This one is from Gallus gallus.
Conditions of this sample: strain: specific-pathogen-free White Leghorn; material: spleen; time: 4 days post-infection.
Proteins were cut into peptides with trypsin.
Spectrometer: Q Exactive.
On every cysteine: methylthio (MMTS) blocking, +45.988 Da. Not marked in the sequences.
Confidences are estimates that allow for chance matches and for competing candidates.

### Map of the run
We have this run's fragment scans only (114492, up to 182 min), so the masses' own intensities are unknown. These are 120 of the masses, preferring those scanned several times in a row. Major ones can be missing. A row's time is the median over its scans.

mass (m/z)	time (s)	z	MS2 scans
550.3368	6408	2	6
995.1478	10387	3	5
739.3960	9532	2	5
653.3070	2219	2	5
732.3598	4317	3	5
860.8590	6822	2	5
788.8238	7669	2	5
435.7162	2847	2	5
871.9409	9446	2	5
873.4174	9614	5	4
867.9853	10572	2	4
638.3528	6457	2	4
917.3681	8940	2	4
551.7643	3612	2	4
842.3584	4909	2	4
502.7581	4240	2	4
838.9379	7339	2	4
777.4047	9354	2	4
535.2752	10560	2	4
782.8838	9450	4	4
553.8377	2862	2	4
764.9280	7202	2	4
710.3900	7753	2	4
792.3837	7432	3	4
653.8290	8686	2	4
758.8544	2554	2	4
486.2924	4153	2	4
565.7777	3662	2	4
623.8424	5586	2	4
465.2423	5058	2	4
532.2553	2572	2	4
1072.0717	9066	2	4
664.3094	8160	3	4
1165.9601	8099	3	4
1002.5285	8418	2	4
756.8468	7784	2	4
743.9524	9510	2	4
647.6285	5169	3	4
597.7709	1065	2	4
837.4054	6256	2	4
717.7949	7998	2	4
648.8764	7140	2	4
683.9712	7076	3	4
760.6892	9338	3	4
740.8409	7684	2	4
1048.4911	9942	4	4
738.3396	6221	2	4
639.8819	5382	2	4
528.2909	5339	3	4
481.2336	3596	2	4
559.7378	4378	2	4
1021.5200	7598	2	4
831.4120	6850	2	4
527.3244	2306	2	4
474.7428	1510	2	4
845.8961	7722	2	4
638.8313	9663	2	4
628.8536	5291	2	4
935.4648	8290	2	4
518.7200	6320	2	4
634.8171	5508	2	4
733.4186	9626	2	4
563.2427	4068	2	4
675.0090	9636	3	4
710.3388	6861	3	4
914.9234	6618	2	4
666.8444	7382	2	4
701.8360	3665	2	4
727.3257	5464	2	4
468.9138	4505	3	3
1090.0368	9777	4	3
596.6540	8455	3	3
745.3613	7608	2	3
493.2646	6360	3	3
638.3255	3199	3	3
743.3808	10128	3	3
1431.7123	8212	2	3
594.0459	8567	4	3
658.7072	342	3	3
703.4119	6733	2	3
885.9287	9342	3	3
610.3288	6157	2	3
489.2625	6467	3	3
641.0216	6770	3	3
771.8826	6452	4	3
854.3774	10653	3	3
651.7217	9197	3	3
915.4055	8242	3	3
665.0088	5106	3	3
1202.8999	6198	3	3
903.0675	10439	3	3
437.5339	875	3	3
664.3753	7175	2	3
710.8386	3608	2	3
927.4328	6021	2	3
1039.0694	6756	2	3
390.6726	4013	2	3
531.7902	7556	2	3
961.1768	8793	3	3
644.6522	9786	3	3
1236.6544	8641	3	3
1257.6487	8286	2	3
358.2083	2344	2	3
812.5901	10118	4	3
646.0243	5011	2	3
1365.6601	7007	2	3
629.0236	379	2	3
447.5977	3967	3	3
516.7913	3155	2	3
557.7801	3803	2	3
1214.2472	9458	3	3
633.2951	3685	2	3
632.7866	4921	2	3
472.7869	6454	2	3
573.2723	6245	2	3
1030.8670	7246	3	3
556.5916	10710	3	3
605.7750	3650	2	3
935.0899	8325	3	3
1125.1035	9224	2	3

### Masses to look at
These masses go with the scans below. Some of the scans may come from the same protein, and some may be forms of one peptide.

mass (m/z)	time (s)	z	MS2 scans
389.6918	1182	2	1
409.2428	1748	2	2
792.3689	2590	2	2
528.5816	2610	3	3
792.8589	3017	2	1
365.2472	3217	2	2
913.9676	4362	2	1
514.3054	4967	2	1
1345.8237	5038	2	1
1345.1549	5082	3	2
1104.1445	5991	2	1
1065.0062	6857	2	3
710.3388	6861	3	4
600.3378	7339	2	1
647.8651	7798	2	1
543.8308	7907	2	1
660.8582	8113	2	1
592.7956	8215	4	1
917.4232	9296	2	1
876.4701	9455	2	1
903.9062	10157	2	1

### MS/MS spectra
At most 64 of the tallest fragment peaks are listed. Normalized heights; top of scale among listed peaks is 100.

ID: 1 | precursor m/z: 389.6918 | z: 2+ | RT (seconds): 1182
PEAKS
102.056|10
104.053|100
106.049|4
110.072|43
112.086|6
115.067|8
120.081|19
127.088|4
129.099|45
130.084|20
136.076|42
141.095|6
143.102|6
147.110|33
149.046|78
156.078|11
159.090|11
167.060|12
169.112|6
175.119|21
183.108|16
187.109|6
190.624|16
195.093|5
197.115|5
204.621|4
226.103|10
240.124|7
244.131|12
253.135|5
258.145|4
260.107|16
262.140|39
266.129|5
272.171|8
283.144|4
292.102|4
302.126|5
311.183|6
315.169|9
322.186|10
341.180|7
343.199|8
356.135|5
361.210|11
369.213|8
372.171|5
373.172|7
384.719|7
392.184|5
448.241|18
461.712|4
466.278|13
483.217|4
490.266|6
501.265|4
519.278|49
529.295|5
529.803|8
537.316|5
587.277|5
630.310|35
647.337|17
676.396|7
Assignments: y1 +K = 147.110, y2 +D = 262.140, y3 +V = 361.210, y4 +S = 448.241, y5 +A = 519.278, y6 +Q = 647.337, b2 +MQ = 260.107, y1-NH3 = 130.084, y2-H2O = 244.131, y3-H2O = 343.199, y5-H2O = 501.265, y6-NH3 = 630.310, y6-H2O²⁺ = 315.169, internal-SV = 187.109, internal-ASV = 258.145, internal-ASVD = 373.172, imm. M = 104.053
Peptide: MQASVDK, probability 99%
Source protein: Nucleophosmin (NPM1, P16039)

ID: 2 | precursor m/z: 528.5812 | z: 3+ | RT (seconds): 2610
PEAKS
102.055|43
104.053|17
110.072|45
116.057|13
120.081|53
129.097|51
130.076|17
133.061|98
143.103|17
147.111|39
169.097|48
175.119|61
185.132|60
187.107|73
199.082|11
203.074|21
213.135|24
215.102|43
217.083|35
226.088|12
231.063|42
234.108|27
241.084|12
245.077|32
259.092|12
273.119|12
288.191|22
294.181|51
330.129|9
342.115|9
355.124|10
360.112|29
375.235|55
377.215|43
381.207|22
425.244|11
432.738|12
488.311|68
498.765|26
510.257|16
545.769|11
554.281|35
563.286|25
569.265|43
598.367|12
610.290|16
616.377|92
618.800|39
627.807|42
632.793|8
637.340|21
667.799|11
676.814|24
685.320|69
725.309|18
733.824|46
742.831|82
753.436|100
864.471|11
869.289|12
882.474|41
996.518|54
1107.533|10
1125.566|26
Assignments: y1 +R = 175.119, y3 +SL = 375.235, y5 +QL = 616.377, y6 +H = 753.436, y7 +E = 882.474, y8 +N = 996.518, y8²⁺ = 498.765, y9 +E = 1125.566, y9²⁺ = 563.286, y10²⁺ +E = 627.807, y11²⁺ +D = 685.320, y12²⁺ +D = 742.831, b2 +VD = 215.102, b3 +D = 330.129, y5-H2O = 598.367, y7-H2O = 864.471, y7-H2O²⁺ = 432.738, y9-H2O²⁺ = 554.281, y10-H2O²⁺ = 618.800, y11-NH3²⁺ = 676.814, y12-H2O²⁺ = 733.824, a2 = 187.107, internal-DE-CO = 217.083, internal-DD = 231.063, internal-DE = 245.077, internal-EE = 259.092, imm. E = 102.055, imm. H = 110.072
Peptide: VDDEENEHQLSLR, probability 99%
Source protein: Nucleophosmin (NPM1, P16039)

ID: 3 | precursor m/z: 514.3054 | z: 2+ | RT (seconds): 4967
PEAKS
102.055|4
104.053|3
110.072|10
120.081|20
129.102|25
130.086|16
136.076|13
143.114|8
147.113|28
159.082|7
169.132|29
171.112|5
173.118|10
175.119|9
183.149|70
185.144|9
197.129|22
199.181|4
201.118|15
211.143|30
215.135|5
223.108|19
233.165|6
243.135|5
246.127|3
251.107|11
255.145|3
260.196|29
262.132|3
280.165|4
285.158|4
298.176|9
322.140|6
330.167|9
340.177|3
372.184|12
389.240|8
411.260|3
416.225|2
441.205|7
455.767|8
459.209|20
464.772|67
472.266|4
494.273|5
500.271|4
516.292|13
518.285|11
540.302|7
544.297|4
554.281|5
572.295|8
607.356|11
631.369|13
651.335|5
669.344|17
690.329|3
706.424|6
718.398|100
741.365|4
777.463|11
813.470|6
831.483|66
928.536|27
Assignments: y1 +K = 147.113, y2 +I = 260.196, y3 +E = 389.240, y4 +E = 518.285, y5 +L = 631.369, y6 +S = 718.398, y7 +L = 831.483, y8 +P = 928.536, y8²⁺ = 464.772, b2 +VP = 197.129, y1-H2O = 129.102, y1-NH3 = 130.086, y4-H2O = 500.271, y7-H2O = 813.470, y8-H2O²⁺ = 455.767, a2 = 169.132, internal-PL-CO = 183.149, internal-PL = 211.143, internal-LE = 243.135, internal-PLS-H2O = 280.165, internal-PLS = 298.176, internal-SLE = 330.167, internal-PLSL = 411.260, internal-SLEE = 459.209, internal-PLSLE = 540.302, internal-PLSLEE = 669.344, imm. E = 102.055
Peptide: VPLSLEEIK, probability 99%
Source protein: Nucleophosmin (NPM1, P16039)
Further peaks fit a co-eluting peptide: SYAVIFATR [z=2] - y1 = 175.119, b3 = 322.140, y4 = 494.273, y5 = 607.356, y6 = 706.424, y7 = 777.463

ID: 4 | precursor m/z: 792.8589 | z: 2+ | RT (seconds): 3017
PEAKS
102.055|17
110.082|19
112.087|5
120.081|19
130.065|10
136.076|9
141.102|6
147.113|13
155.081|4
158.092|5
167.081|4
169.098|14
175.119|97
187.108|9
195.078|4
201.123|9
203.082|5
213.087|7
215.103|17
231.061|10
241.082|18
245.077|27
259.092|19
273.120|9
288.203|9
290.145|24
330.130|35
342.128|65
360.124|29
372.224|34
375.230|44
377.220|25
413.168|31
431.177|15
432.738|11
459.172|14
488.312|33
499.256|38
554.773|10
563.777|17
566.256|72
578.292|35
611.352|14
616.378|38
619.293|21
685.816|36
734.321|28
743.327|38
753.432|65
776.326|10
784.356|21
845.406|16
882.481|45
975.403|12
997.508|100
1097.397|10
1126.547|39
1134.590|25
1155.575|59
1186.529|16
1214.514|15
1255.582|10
Compared with scan 2, the neutral mass is about 0.98 Da heavier. Shared peaks include that scan's b2, b3, y1, y3, y5, y6 and y7. Moved by the same mass, divided by the ion's charge: scan 2's y8 to 997.508, y8²⁺ to 499.256, y9 to 1126.547, y9²⁺ to 563.777, y11²⁺ to 685.816.
Assignments: y1 +R = 175.119, y2 +L = 288.203, y3 +S = 375.230, y4 +L = 488.312, y5 +Q = 616.378, y6 +H = 753.432, y6²⁺ = 377.220, y7 +E = 882.481, y8 +N[+0.9840] = 997.508, y8²⁺ = 499.256, y9 +E = 1126.547, y9²⁺ = 563.777, y10 +E = 1255.582, y11²⁺ +D = 685.816, y12²⁺ +D = 743.327, b2 +VD = 215.103, b3 +D = 330.130, b4 +E = 459.172, b9 = 1097.397, y1-NH3 = 158.092, y7-H2O²⁺ = 432.738, y9-H2O²⁺ = 554.773, y10-H2O²⁺ = 619.293, y12-H2O²⁺ = 734.321, a2 = 187.108, a4 = 431.177, p-NH3²⁺ = 784.356, internal-LS = 201.123, internal-DD = 231.061, internal-EE-H2O = 241.082, internal-DE = 245.077, internal-EE = 259.092, imm. E = 102.055, imm. R-NH3 = 112.087
Peptide: VDDEEN[+0.9840]EHQLSLR, probability 99%
Source protein: Nucleophosmin (NPM1, P16039)

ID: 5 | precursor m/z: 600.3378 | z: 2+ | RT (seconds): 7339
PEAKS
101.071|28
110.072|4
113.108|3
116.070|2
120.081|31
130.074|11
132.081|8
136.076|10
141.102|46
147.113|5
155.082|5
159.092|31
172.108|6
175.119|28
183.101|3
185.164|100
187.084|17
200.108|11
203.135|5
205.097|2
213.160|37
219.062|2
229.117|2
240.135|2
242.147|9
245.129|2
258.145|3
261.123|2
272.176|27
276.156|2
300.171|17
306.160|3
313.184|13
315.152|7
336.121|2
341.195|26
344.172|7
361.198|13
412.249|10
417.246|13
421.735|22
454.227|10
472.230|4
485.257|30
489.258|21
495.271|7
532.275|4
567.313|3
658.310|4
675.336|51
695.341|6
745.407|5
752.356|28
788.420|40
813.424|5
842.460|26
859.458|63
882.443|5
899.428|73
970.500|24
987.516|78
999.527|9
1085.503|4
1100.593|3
Assignments: y1 +R = 175.119, y2 +W = 361.198, y3 +Q = 489.258, y4 +W = 675.336, y5 +L = 788.420, y6 +A = 859.458, y7 +Q = 987.516, y8 +I = 1100.593, b2 +VI = 213.160, y2-NH3 = 344.172, y3-NH3 = 472.230, y4-NH3 = 658.310, a2 = 185.164, imm. Q = 101.071, imm. W = 159.092
Peptide: VIQALWQWR, probability 99%
Source protein: Nucleophosmin (NPM1, P16039)
Further peaks fit a co-eluting peptide: LWFGYDLER [z=2] - b2 = 300.171, y3 = 417.246, y4 = 532.275, y6 = 752.356, y7 = 899.428, y8 = 1085.503

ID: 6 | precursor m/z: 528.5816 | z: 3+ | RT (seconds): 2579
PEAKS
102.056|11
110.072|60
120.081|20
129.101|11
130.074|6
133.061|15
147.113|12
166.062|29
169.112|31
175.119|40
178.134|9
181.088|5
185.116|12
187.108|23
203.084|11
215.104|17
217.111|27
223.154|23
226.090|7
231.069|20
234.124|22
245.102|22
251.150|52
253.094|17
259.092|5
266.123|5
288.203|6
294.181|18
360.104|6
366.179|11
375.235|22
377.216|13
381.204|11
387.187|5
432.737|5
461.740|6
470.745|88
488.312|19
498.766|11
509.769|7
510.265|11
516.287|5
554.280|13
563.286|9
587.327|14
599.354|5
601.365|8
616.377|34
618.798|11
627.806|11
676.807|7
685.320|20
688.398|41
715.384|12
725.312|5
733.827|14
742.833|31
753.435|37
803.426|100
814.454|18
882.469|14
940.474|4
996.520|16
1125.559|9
Same precursor as scan 2. The peaks in common include that scan's y6, y8, y8²⁺, y9, y9²⁺, y10²⁺, y11²⁺ and y12²⁺.
Assignments: y1 +R = 175.119, y2 +L = 288.203, y3 +S = 375.235, y5 +QL = 616.377, y6 +H = 753.435, y8 +NE = 996.520, y8²⁺ = 498.766, y9 +E = 1125.559, y9²⁺ = 563.286, y10²⁺ +E = 627.806, y11²⁺ +D = 685.320, y12²⁺ +D = 742.833, b2 +VD = 215.104, y5-NH3 = 599.354, y7-H2O²⁺ = 432.737, y9-H2O²⁺ = 554.280, y10-H2O²⁺ = 618.798, y11-NH3²⁺ = 676.807, y12-H2O²⁺ = 733.827, a2 = 187.108, internal-DDE = 360.104, imm. E = 102.056, imm. H = 110.072
Peptide: VDDEENEHQLSLR, probability 99%
Source protein: Nucleophosmin (NPM1, P16039)
Further peaks fit a co-eluting peptide: LHDSLALER [z=2] - b2 = 251.150, b3 = 366.179, y5 = 601.365, y6 = 688.398, y7 = 803.426

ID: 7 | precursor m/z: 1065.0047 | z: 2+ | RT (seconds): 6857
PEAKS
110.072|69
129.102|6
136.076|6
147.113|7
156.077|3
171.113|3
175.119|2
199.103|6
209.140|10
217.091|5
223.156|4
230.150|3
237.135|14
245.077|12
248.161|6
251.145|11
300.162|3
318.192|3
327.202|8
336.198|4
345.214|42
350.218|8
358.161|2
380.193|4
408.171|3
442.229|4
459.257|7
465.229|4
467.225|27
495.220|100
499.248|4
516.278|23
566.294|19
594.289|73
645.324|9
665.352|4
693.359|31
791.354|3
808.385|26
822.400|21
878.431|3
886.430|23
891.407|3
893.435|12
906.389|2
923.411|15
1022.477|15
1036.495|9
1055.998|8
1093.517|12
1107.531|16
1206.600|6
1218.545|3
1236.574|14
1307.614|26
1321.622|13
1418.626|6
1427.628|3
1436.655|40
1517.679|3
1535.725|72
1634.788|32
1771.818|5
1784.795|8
Assignments: y1 +K = 147.113, y2 +T = 248.161, y3 +P = 345.214, y4 +N = 459.257, y5 +G = 516.278, y6 +E = 645.324, y7 +Y = 808.385, y8 +D = 923.411, y9 +L = 1036.495, y10 +A = 1107.531, y11 +E = 1236.574, y12 +A = 1307.614, y13 +E = 1436.655, y14 +V = 1535.725, y15 +V = 1634.788, y16²⁺ +H = 886.430, b2 +DE = 245.077, b3 +L = 358.161, b4 +H = 495.220, b5 +V = 594.289, b6 +V = 693.359, b7 +E = 822.400, b8 +A = 893.435, b9 +E = 1022.477, b10 +A = 1093.517, b11 +L = 1206.600, b12 +D = 1321.622, b16 = 1784.795, y1-H2O = 129.102, y2-H2O = 230.150, y3-H2O = 327.202, y4-NH3 = 442.229, y5-NH3 = 499.248, y7-NH3 = 791.354, y8-NH3 = 906.389, a4 = 467.225, a5 = 566.294, p-H2O²⁺ = 1055.998, internal-HV-CO = 209.140, internal-HV = 237.135, internal-LHV = 350.218, internal-ELH = 380.193, imm. H = 110.072, imm. Y = 136.076
Peptide: DELHVVEAEALDYEGNPTK, probability 99%
Source protein: Nucleophosmin (NPM1, P16039)

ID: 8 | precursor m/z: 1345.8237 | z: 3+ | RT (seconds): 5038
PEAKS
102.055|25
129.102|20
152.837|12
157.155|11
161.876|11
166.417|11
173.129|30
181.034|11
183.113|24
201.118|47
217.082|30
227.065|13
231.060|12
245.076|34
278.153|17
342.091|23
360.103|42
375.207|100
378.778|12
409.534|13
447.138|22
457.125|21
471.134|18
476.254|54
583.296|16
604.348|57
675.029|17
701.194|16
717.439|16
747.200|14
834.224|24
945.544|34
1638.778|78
Assignments: y2 +MK = 278.153, y3 +P = 375.207, y4 +T = 476.254, y5 +K = 604.348, y6 +I = 717.439, y1-H2O = 129.102, b2-H2O = 183.113, a2 = 173.129, internal-EDD-H2O = 342.091, internal-EDD = 360.103, internal-SEDD = 447.138, imm. E = 102.055
Peptide: LSEDDEDDDEDEDDDEDDEDDLDDDEEEIKTPMK selected as M+3, probability 60%
Source protein: Nucleophosmin (NPM1, P16039), if the peptide is right

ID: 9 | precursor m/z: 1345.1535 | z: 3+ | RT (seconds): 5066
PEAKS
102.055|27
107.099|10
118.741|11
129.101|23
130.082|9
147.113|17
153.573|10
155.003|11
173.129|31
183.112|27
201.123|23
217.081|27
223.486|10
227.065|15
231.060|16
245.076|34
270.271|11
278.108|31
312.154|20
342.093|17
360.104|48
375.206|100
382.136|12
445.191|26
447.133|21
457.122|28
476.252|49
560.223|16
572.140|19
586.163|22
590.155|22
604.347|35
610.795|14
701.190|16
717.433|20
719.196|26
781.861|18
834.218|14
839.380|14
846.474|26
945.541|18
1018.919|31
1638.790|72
Assignments: y1 +K = 147.113, y3 +PM = 375.206, y4 +T = 476.252, y5 +K = 604.347, y6 +I = 717.433, y7 +E = 846.474, y13²⁺ = 781.861, y14²⁺ +D = 839.380, y17²⁺ +DED = 1018.919, b2 +LS = 201.123, b4 +ED = 445.191, b5 +D = 560.223, y1-H2O = 129.101, b2-H2O = 183.112, b3-H2O = 312.154, a2 = 173.129, internal-SE = 217.081, internal-ED-H2O = 227.065, internal-DD = 231.060, internal-ED = 245.076, internal-EDD-H2O = 342.093, internal-EDD = 360.104, internal-SEDD = 447.133, imm. E = 102.055
Peptide: LSEDDEDDDEDEDDDEDDEDDLDDDEEEIKTPMK selected as M+1, probability 90%
Source protein: Nucleophosmin (NPM1, P16039)

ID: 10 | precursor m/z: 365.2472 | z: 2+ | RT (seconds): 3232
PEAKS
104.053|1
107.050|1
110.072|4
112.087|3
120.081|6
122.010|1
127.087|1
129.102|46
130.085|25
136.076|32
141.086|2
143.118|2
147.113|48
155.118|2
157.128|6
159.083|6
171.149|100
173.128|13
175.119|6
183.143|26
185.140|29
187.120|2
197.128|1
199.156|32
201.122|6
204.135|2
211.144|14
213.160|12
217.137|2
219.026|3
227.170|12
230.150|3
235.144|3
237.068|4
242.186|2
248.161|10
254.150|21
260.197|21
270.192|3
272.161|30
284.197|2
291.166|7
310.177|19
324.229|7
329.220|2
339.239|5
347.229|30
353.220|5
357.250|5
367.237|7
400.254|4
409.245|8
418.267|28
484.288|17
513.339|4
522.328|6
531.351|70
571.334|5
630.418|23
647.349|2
Assignments: y1 +K = 147.113, y2 +L = 260.197, y3 +S = 347.229, y4 +A = 418.267, y5 +L = 531.351, y6 +V = 630.418, y1-H2O = 129.102, y1-NH3 = 130.085, y2-H2O = 242.186, y3-H2O = 329.220, y4-H2O = 400.254, y4-NH3²⁺ = 201.122, y5-H2O = 513.339, a2 = 171.149, internal-VL = 213.160, internal-LAS-H2O = 254.150, internal-LAS = 272.161, internal-VLA = 284.197
Peptide: VVLASLK, probability 99%
Source protein: Nucleophosmin (NPM1, P16039)

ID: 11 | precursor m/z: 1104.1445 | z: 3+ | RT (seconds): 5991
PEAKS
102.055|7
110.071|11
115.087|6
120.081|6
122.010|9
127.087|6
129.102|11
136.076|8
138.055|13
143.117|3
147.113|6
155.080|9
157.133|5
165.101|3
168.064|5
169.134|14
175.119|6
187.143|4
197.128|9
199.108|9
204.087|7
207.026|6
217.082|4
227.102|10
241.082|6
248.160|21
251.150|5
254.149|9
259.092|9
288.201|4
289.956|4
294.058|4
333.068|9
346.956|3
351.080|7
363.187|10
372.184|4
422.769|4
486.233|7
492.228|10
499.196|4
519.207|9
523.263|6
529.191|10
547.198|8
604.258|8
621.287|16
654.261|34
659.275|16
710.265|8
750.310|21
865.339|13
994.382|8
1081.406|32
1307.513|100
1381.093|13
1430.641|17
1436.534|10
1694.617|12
Assignments: y1 +K = 147.113, y2 +T = 248.160, y3 +D = 363.187, y4 +E = 492.228, y6 +EE = 750.310, y7 +D = 865.339, y8 +E = 994.382, y9 +S = 1081.406, y11 +PE = 1307.513, y11²⁺ = 654.261, y12 +E = 1436.534, y14 +EE = 1694.617, b2 +CG = 207.026, b3 +S = 294.058, b4 +G = 351.080, b6 +PV = 547.198, b7 +Y = 710.265, b14 = 1430.641, y1-H2O = 129.102, b4-H2O = 333.068, b6-H2O = 529.191, a1 = 122.010, a6 = 519.207, internal-GP-CO = 127.087, internal-GP = 155.080, internal-PV-CO = 169.134, internal-PV = 197.128, internal-EP-CO = 199.108, internal-ES = 217.082, internal-EP = 227.102, internal-EE-H2O = 241.082, internal-HL = 251.150, internal-GPV = 254.149, internal-EE = 259.092, internal-VSGQ = 372.184, imm. E = 102.055, imm. H = 110.071, imm. Y = 136.076
Peptide: CGSGPVYVSGQHLVALEEEPESEDEEEDTK selected as M+2, probability 99%
Source protein: Nucleophosmin (NPM1, P16039)

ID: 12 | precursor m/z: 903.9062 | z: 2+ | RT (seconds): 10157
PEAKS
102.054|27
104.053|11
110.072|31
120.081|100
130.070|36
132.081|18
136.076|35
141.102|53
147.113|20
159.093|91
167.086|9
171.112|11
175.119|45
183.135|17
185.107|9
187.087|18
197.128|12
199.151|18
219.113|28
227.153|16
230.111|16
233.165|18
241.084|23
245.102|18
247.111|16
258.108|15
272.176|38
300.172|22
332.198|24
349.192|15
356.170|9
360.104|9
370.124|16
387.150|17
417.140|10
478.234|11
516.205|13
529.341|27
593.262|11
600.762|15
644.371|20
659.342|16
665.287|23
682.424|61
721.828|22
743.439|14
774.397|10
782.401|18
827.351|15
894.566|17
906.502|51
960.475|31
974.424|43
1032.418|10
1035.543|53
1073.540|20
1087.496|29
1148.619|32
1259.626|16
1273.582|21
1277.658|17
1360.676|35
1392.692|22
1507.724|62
Assignments: y1 +K = 147.113, y3 +MA = 349.192, y4 +E = 478.234, y5 +D = 593.262, y7 +SF = 827.351, y8 +F = 974.424, y9 +I = 1087.496, y10 +W = 1273.582, b2 +QE = 258.108, b3 +E = 387.150, b2-NH3 = 241.084, b3-NH3 = 370.124, b4-H2O = 516.205, a2 = 230.111, imm. E = 102.054, imm. M = 104.053, imm. F = 120.081, imm. W = 159.093
Peptide: QEEFWIFSFDEMAK, probability 99%
Source protein: Lipase (LIPA, A0A8V0ZBM1)
Further peaks fit a co-eluting peptide: LWDDELEYVDQLLR [z=2] - y1 = 175.119, b2 = 300.172, y4 = 529.341, y5 = 644.371, y6 = 743.439, y7 = 906.502, y8 = 1035.543, y11 = 1392.692, y12 = 1507.724

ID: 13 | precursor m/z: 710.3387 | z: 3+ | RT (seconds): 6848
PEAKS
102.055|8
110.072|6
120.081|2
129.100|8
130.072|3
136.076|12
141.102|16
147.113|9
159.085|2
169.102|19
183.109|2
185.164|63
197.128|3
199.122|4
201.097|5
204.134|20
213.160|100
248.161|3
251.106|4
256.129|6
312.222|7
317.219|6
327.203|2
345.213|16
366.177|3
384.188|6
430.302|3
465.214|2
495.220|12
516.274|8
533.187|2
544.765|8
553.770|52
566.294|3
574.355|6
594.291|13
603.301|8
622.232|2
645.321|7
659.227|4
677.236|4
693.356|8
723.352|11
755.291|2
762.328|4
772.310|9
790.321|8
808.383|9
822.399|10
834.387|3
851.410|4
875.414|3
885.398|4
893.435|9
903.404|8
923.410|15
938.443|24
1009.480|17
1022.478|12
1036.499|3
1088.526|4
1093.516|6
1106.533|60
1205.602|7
Same neutral mass as scan 7, at another charge and at about the same time. The peaks in common include scan 7's y1, y2, y3, y5, y6, y7, y8 and y9.
Assignments: y1 +K = 147.113, y2 +T = 248.161, y3 +P = 345.213, y5 +GN = 516.274, y6 +E = 645.321, y7 +Y = 808.383, y8 +D = 923.410, y9 +L = 1036.499, b4 = 495.220, b5 +V = 594.291, b6 +V = 693.356, b7 +E = 822.399, b8 +A = 893.435, b9 +E = 1022.478, b10 +A = 1093.516, y3-H2O = 327.203, a5 = 566.294, imm. E = 102.055, imm. H = 110.072, imm. Y = 136.076
Peptide: DELHVVEAEALDYEGNPTK, probability 99%
Source protein: Nucleophosmin (NPM1, P16039)

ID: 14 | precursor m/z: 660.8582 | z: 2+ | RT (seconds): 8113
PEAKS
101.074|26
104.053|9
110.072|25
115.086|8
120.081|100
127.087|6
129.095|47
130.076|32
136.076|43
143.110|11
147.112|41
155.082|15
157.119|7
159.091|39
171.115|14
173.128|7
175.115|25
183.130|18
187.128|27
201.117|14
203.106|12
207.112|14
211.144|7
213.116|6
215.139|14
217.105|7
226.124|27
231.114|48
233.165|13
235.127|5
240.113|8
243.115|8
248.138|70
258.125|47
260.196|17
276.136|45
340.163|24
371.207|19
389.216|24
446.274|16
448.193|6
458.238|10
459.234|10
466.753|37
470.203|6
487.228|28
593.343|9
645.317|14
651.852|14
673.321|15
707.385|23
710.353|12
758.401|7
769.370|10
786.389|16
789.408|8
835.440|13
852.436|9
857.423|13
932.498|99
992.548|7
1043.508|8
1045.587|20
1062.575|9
Assignments: y1 +K = 147.112, y2 +L = 260.196, y3 +W = 446.274, y4 +F = 593.343, y5 +N = 707.385, y6 +Q = 835.440, y7 +P = 932.498, y7²⁺ = 466.753, y8 +L = 1045.587, b2 +QF = 276.136, b3 +L = 389.216, y7-NH3²⁺ = 458.238, b2-H2O = 258.125, b3-H2O = 371.207, b6-H2O = 710.353, b7-H2O = 857.423, b8-H2O = 1043.508, a2 = 248.138, p-H2O²⁺ = 651.852, internal-LP = 211.144, internal-PQN = 340.163, internal-NFW = 448.193, internal-PQNF = 487.228, internal-PQNFWL = 786.389, imm. F = 120.081, imm. W = 159.091
Peptide: QFLPQNFWLK, probability 99%
Source protein: Lipase (LIPA, A0A8V0ZBM1)

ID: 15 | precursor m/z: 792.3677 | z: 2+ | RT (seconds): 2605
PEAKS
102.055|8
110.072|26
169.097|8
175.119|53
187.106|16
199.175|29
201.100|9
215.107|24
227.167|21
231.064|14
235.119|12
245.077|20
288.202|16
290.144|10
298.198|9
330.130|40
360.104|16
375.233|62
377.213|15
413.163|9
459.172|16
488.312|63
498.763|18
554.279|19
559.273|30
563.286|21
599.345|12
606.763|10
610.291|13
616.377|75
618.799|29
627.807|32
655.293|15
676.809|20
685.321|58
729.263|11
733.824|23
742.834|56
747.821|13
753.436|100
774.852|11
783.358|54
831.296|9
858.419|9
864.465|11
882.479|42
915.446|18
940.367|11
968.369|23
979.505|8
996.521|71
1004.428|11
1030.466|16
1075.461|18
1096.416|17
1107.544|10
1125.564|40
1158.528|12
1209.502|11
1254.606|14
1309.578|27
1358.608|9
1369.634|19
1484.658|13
The same neutral mass as scan 2, in a different charge state and at about the same time. The peaks in common include scan 2's y7, y8, y8²⁺, y9, y9²⁺, y10²⁺, y11²⁺ and y12²⁺.
Assignments: y1 +R = 175.119, y2 +L = 288.202, y3 +S = 375.233, y5 +QL = 616.377, y6 +H = 753.436, y7 +E = 882.479, y8 +N = 996.521, y8²⁺ = 498.763, y9 +E = 1125.564, y9²⁺ = 563.286, y10 +E = 1254.606, y10²⁺ = 627.807, y11 +D = 1369.634, y11²⁺ = 685.321, y12 +D = 1484.658, y12²⁺ = 742.834, b3 +VDD = 330.130, b4 +E = 459.172, b7 +ENE = 831.296, b9 +HQ = 1096.416, b10 +L = 1209.502, y5-NH3 = 599.345, y7-H2O = 864.465, y9-H2O = 1107.544, y9-H2O²⁺ = 554.279, y10-H2O²⁺ = 618.799, y11-NH3²⁺ = 676.809, y12-H2O²⁺ = 733.824, a2 = 187.106, p-H2O²⁺ = 783.358, internal-DE = 245.077, internal-DDE = 360.104, imm. E = 102.055, imm. H = 110.072
Peptide: VDDEENEHQLSLR, probability 99%
Source protein: Nucleophosmin (NPM1, P16039)

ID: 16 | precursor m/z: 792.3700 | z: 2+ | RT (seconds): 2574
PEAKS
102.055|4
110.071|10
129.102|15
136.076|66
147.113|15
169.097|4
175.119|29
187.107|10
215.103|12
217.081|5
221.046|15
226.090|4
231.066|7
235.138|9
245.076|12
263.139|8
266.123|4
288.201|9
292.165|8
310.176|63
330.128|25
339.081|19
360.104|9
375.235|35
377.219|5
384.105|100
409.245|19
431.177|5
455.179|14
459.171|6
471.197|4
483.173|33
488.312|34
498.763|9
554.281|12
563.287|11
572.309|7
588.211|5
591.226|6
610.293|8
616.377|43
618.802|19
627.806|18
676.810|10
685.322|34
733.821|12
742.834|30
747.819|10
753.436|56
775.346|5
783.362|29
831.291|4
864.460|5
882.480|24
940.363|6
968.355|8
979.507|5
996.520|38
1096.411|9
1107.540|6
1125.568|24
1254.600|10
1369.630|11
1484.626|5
Same neutral mass as scan 6, in a different charge state and at about the same time. Shared peaks include scan 6's y6, y8, y8²⁺, y9, y9²⁺, y10²⁺, y11²⁺ and y12²⁺.
Assignments: y1 +R = 175.119, y2 +L = 288.201, y3 +S = 375.235, y4 +L = 488.312, y5 +Q = 616.377, y6 +H = 753.436, y6²⁺ = 377.219, y7 +E = 882.480, y8 +N = 996.520, y8²⁺ = 498.763, y9 +E = 1125.568, y9²⁺ = 563.287, y10 +E = 1254.600, y10²⁺ = 627.806, y11 +D = 1369.630, y11²⁺ = 685.322, y12²⁺ +D = 742.834, b2 +VD = 215.103, b3 +D = 330.128, b4 +E = 459.171, b5 +E = 588.211, b7 +NE = 831.291, b8 +H = 968.355, b9 +Q = 1096.411, y7-H2O = 864.460, y8-NH3 = 979.507, y9-H2O = 1107.540, y9-H2O²⁺ = 554.281, y10-H2O²⁺ = 618.802, y11-NH3²⁺ = 676.810, y12-H2O²⁺ = 733.821, a2 = 187.107, a4 = 431.177, a8 = 940.363, p-H2O²⁺ = 783.362, internal-DE-CO = 217.081, internal-DE = 245.076, internal-HQ = 266.123, internal-DDE = 360.104, imm. E = 102.055, imm. H = 110.071
Peptide: VDDEENEHQLSLR, probability 99%
Source protein: Nucleophosmin (NPM1, P16039)

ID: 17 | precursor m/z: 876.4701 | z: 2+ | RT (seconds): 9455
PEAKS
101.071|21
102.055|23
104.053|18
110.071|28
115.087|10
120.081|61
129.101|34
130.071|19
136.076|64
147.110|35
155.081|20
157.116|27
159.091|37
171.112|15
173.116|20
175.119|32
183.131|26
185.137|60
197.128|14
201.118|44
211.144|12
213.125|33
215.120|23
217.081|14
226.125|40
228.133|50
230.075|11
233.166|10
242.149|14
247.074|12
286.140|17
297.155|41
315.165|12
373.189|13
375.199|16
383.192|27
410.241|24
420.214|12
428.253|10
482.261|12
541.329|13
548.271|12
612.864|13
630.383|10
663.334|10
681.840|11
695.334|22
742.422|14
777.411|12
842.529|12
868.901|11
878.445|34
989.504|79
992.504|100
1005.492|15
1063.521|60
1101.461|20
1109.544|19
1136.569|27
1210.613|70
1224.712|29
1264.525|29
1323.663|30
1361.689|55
Assignments: y1 +K = 147.110, y4 +TDG = 420.214, y5 +Q = 548.271, y6 +F = 695.334, y9 +PSL = 992.504, y10 +A = 1063.521, y11 +F = 1210.613, b2 +NL = 228.133, b3 +S = 315.165, b4 +L = 428.253, b5 +L = 541.329, y1-H2O = 129.101, b3-H2O = 297.155, b4-H2O = 410.241, b7-NH3 = 742.422, imm. Q = 101.071, imm. F = 120.081
Peptide: NLSLLFAPSLFQTDGK selected as M+1, probability 99%
Source protein: ArfGAP with RhoGAP domain, ankyrin repeat and PH domain 3 (ARAP3, A0A8V0YIJ2)

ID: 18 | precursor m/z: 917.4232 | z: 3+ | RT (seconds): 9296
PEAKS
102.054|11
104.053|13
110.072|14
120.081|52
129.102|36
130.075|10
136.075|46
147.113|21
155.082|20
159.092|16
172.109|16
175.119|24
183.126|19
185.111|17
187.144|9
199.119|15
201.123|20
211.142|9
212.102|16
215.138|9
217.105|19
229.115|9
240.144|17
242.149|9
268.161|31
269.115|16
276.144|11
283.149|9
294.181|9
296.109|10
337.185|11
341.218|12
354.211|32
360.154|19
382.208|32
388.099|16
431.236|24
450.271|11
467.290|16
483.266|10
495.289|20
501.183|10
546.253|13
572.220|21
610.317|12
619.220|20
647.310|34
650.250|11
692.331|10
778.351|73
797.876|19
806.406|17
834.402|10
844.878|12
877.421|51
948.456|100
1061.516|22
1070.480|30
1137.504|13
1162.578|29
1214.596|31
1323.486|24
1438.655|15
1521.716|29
Assignments: y1 +R = 175.119, y3 +QQ = 431.236, y5 +TD = 647.310, y6 +M = 778.351, y7 +V = 877.421, y8 +A = 948.456, y10 +TL = 1162.578, y13 +PFD = 1521.716, y18²⁺ = 1070.480, b3 +GGP = 212.102, b5 +GL = 382.208, b6 +L = 495.289, b7 +D = 610.317, b16²⁺ = 844.878, a5 = 354.211, internal-GP = 155.082, internal-TL-CO = 187.144, internal-TL = 215.138, internal-DPF = 360.154, internal-PCEKD = 619.220, imm. E = 102.054, imm. M = 104.053, imm. F = 120.081
Peptide: GGPGLLDPCEKDPFDTLAVMTDQQR selected as M+1, probability 50%; alternatively GGPGILDPCEKDPFDTLAVMTDQQR selected as M+1, probability 50%
Source protein: Zinc finger RNA-binding protein (ZFR2, A0A8V0YRY6)

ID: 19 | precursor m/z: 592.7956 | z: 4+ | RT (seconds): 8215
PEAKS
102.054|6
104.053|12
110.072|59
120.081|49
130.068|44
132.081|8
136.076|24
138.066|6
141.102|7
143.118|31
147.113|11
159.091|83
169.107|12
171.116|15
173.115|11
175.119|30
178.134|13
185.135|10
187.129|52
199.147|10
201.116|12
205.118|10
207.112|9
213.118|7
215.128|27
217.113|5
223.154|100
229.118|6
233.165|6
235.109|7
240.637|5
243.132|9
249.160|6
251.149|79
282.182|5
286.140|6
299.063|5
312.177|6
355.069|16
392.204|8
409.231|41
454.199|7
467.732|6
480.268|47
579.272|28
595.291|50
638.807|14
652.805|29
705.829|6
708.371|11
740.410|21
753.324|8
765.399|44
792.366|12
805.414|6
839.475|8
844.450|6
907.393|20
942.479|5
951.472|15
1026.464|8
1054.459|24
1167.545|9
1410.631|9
Assignments: y1 +R = 175.119, y2 +H = 312.177, y3 +P = 409.231, y3²⁺ = 205.118, y4 +A = 480.268, y4²⁺ = 240.637, y5 +D = 595.291, y6 +L = 708.371, y7 +G = 765.399, y8 +W = 951.472, b2 +HI = 251.149, b6 = 792.366, b9²⁺ +HLD = 579.272, b10²⁺ +F = 652.805, y3-NH3 = 392.204, y8-NH3²⁺ = 467.732, a2 = 223.154, internal-LD = 229.118, internal-GLD = 286.140, imm. E = 102.054, imm. H = 110.072, imm. F = 120.081, imm. W = 159.091
Peptide: HIPEWEHLDFIWGLDAPHR, probability 99%
Source protein: Lipase (LIPA, A0A8V0ZBM1)

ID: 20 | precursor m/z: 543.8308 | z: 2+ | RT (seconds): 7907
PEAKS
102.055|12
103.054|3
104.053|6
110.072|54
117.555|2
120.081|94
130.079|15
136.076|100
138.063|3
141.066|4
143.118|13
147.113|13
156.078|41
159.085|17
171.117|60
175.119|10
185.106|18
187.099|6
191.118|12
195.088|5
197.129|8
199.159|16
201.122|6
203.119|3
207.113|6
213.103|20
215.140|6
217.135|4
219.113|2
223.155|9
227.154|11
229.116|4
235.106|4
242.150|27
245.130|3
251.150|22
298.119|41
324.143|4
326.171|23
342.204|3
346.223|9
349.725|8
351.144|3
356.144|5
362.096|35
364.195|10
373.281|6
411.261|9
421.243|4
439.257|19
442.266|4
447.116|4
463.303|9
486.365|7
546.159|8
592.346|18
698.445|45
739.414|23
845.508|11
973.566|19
Assignments: y1 +K = 147.113, y3 +LI = 373.281, y4 +L = 486.365, y6 +PD = 698.445, y6²⁺ = 349.725, y7 +F = 845.508, y9 +GA = 973.566, b3 +LGA = 242.150, a2 = 143.118, internal-PDL = 326.171, internal-DLL = 342.204, internal-PDLL = 439.257, imm. F = 120.081
Peptide: LGAFPDLLIK, probability 99%
Source protein: Lipase (LIPA, A0A8V0ZBM1)

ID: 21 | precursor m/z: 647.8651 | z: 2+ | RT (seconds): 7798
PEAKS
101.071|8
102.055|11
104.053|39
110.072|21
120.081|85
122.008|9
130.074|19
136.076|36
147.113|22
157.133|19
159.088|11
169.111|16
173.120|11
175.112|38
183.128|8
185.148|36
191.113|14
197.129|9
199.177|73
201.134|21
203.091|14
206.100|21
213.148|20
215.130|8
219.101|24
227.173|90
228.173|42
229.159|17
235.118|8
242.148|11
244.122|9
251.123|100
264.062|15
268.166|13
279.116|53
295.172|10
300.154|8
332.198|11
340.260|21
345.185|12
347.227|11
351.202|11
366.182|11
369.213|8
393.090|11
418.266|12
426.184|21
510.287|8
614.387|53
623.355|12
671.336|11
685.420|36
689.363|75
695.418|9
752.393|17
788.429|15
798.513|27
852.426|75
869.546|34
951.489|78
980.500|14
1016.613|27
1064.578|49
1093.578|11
Assignments: y1 +K = 147.113, y3 +TV = 347.227, y4 +A = 418.266, y6 +PV = 614.387, y7 +A = 685.420, y8 +L = 798.513, y9 +A = 869.546, y10 +F = 1016.613, b2 +MF = 279.116, b3 +F = 426.184, y2-H2O = 228.173, a2 = 251.123, internal-APV = 268.166, internal-FAL = 332.198, internal-FFA = 366.182, internal-PVAT = 369.213, imm. M = 104.053, imm. F = 120.081
Peptide: MFFALAPVATVK, probability 99%
Source protein: Lipase (LIPA, A0A8V0ZBM1)

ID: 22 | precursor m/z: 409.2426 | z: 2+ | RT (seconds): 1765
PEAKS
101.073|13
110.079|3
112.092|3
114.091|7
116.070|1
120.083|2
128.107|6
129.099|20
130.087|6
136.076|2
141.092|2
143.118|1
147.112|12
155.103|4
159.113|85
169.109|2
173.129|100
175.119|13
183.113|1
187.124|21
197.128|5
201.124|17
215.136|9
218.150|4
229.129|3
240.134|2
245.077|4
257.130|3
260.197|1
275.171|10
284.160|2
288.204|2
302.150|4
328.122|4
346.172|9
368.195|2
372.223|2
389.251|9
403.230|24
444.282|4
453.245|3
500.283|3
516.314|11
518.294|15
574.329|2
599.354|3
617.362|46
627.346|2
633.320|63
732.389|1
Assignments: y1 +K = 147.112, y2 +A = 218.150, y3 +G = 275.171, y5 +GA = 403.230, y6 +L = 516.314, y7 +T = 617.362, b2 +TV = 201.124, y1-NH3 = 130.087, y7-H2O = 599.354, b2-H2O = 183.113, b3-H2O = 284.160, a2 = 173.129
Peptide: TVTLGAGAK, probability 99%
Source protein: Nucleophosmin (NPM1, P16039)
Further peaks fit a co-eluting peptide: SVDETLR [z=2] - y1 = 175.119, y2 = 288.204, y3 = 389.251, y4 = 518.294, y5 = 633.320, y6 = 732.389

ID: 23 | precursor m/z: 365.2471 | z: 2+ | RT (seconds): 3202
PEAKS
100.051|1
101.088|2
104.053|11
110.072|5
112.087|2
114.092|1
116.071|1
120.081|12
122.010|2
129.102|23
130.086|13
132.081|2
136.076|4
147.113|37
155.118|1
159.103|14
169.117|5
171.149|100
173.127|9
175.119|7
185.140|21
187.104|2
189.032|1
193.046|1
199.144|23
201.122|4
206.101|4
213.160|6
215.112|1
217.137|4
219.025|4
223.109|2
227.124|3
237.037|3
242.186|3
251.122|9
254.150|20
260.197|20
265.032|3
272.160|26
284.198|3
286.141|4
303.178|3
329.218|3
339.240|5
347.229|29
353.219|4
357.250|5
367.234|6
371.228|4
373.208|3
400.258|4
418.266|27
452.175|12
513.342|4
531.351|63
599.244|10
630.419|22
The same precursor as scan 10. Shared peaks include that scan's y1, y2, y3, y4, y5 and y6.
Assignments: y1 +K = 147.113, y2 +L = 260.197, y3 +S = 347.229, y4 +A = 418.266, y5 +L = 531.351, y6 +V = 630.419, b2 +VV = 199.144, y1-H2O = 129.102, y1-NH3 = 130.086, y2-H2O = 242.186, y3-H2O = 329.218, y4-H2O = 400.258, y4-NH3²⁺ = 201.122, y5-H2O = 513.342, a2 = 171.149, internal-VL = 213.160, internal-LAS-H2O = 254.150, internal-LAS = 272.160, internal-VLA = 284.198, internal-VLAS = 371.228
Peptide: VVLASLK, probability 99%
Source protein: Nucleophosmin (NPM1, P16039)

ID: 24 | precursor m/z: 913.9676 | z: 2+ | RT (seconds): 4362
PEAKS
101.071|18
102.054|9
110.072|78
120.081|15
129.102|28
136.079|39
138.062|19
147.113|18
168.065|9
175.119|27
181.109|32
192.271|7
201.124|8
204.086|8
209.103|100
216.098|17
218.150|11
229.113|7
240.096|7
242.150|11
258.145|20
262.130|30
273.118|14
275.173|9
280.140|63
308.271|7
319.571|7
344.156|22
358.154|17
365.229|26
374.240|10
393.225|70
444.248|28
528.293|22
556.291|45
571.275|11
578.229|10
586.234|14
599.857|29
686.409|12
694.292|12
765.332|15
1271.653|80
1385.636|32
Assignments: y1 +K = 147.113, y2 +Q = 275.173, y3 +V = 374.240, y11 = 1271.653, b2 +HA = 209.103, b3 +A = 280.140, b4 +I = 393.225, b5 +Y = 556.291, y1-H2O = 129.102, y2-NH3 = 258.145, b3-H2O = 262.130, a2 = 181.109, a4 = 365.229, a5 = 528.293, internal-LQ = 242.150, internal-PTEEE = 586.234, imm. Q = 101.071, imm. E = 102.054, imm. H = 110.072
Peptide: HAAIYPTEEELQAVQK, probability 99%
Source protein: Zinc finger RNA-binding protein (ZFR2, A0A8V0YRY6)

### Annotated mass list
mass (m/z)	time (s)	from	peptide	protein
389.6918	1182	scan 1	MQASVDK	NPM1
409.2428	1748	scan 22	TVTLGAGAK	NPM1
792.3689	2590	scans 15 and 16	VDDEENEHQLSLR	NPM1
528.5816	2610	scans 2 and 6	VDDEENEHQLSLR	NPM1
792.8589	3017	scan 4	VDDEEN[+0.9840]EHQLSLR	NPM1
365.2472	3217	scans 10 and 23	VVLASLK	NPM1
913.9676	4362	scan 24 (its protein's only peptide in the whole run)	HAAIYPTEEELQAVQK	ZFR2 (rests on one peptide)
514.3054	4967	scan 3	VPLSLEEIK	NPM1
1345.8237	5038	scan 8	LSEDDEDDDEDEDDDEDDEDDLDDDEEEIKTPMK selected as M+3 (uncertain)	NPM1, if the peptide is right
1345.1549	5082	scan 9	LSEDDEDDDEDEDDDEDDEDDLDDDEEEIKTPMK selected as M+1	NPM1
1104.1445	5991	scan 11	CGSGPVYVSGQHLVALEEEPESEDEEEDTK selected as M+2	NPM1
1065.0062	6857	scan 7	DELHVVEAEALDYEGNPTK	NPM1
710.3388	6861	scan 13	DELHVVEAEALDYEGNPTK	NPM1
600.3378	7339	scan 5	VIQALWQWR	NPM1
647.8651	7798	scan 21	MFFALAPVATVK	LIPA
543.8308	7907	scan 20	LGAFPDLLIK	LIPA
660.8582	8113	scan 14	QFLPQNFWLK	LIPA
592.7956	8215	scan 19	HIPEWEHLDFIWGLDAPHR	LIPA
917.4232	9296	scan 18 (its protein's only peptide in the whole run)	GGPGLLDPCEKDPFDTLAVMTDQQR selected as M+1 (I or L uncertain)	ZFR2 (rests on one peptide)
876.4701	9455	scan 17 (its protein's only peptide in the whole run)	NLSLLFAPSLFQTDGK selected as M+1	ARAP3 (rests on one peptide)
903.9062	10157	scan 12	QEEFWIFSFDEMAK	LIPA

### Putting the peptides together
- Scans 1, 2, 3, 4, 5, 6, 7, 9, 10, 11, 13, 15, 16, 22 and 23: 9 peptides of Nucleophosmin (NPM1, P16039). These scans cover residues 35-82, 106-135, 159-192, 240-248, 251-257 and 283-291 of its 294 residues. Scan 8 may belong here too.
- Scans 12, 14, 19, 20 and 21: 5 peptides of Lipase (LIPA, A0A8V0ZBM1). These scans cover residues 133-146, 193-204, 213-222, 229-238 and 365-383 of its 396 residues.
- Scans 18 and 24: 2 peptides of Zinc finger RNA-binding protein (ZFR2, A0A8V0YRY6). These scans cover residues 728-743 and 980-1004 of its 1071 residues.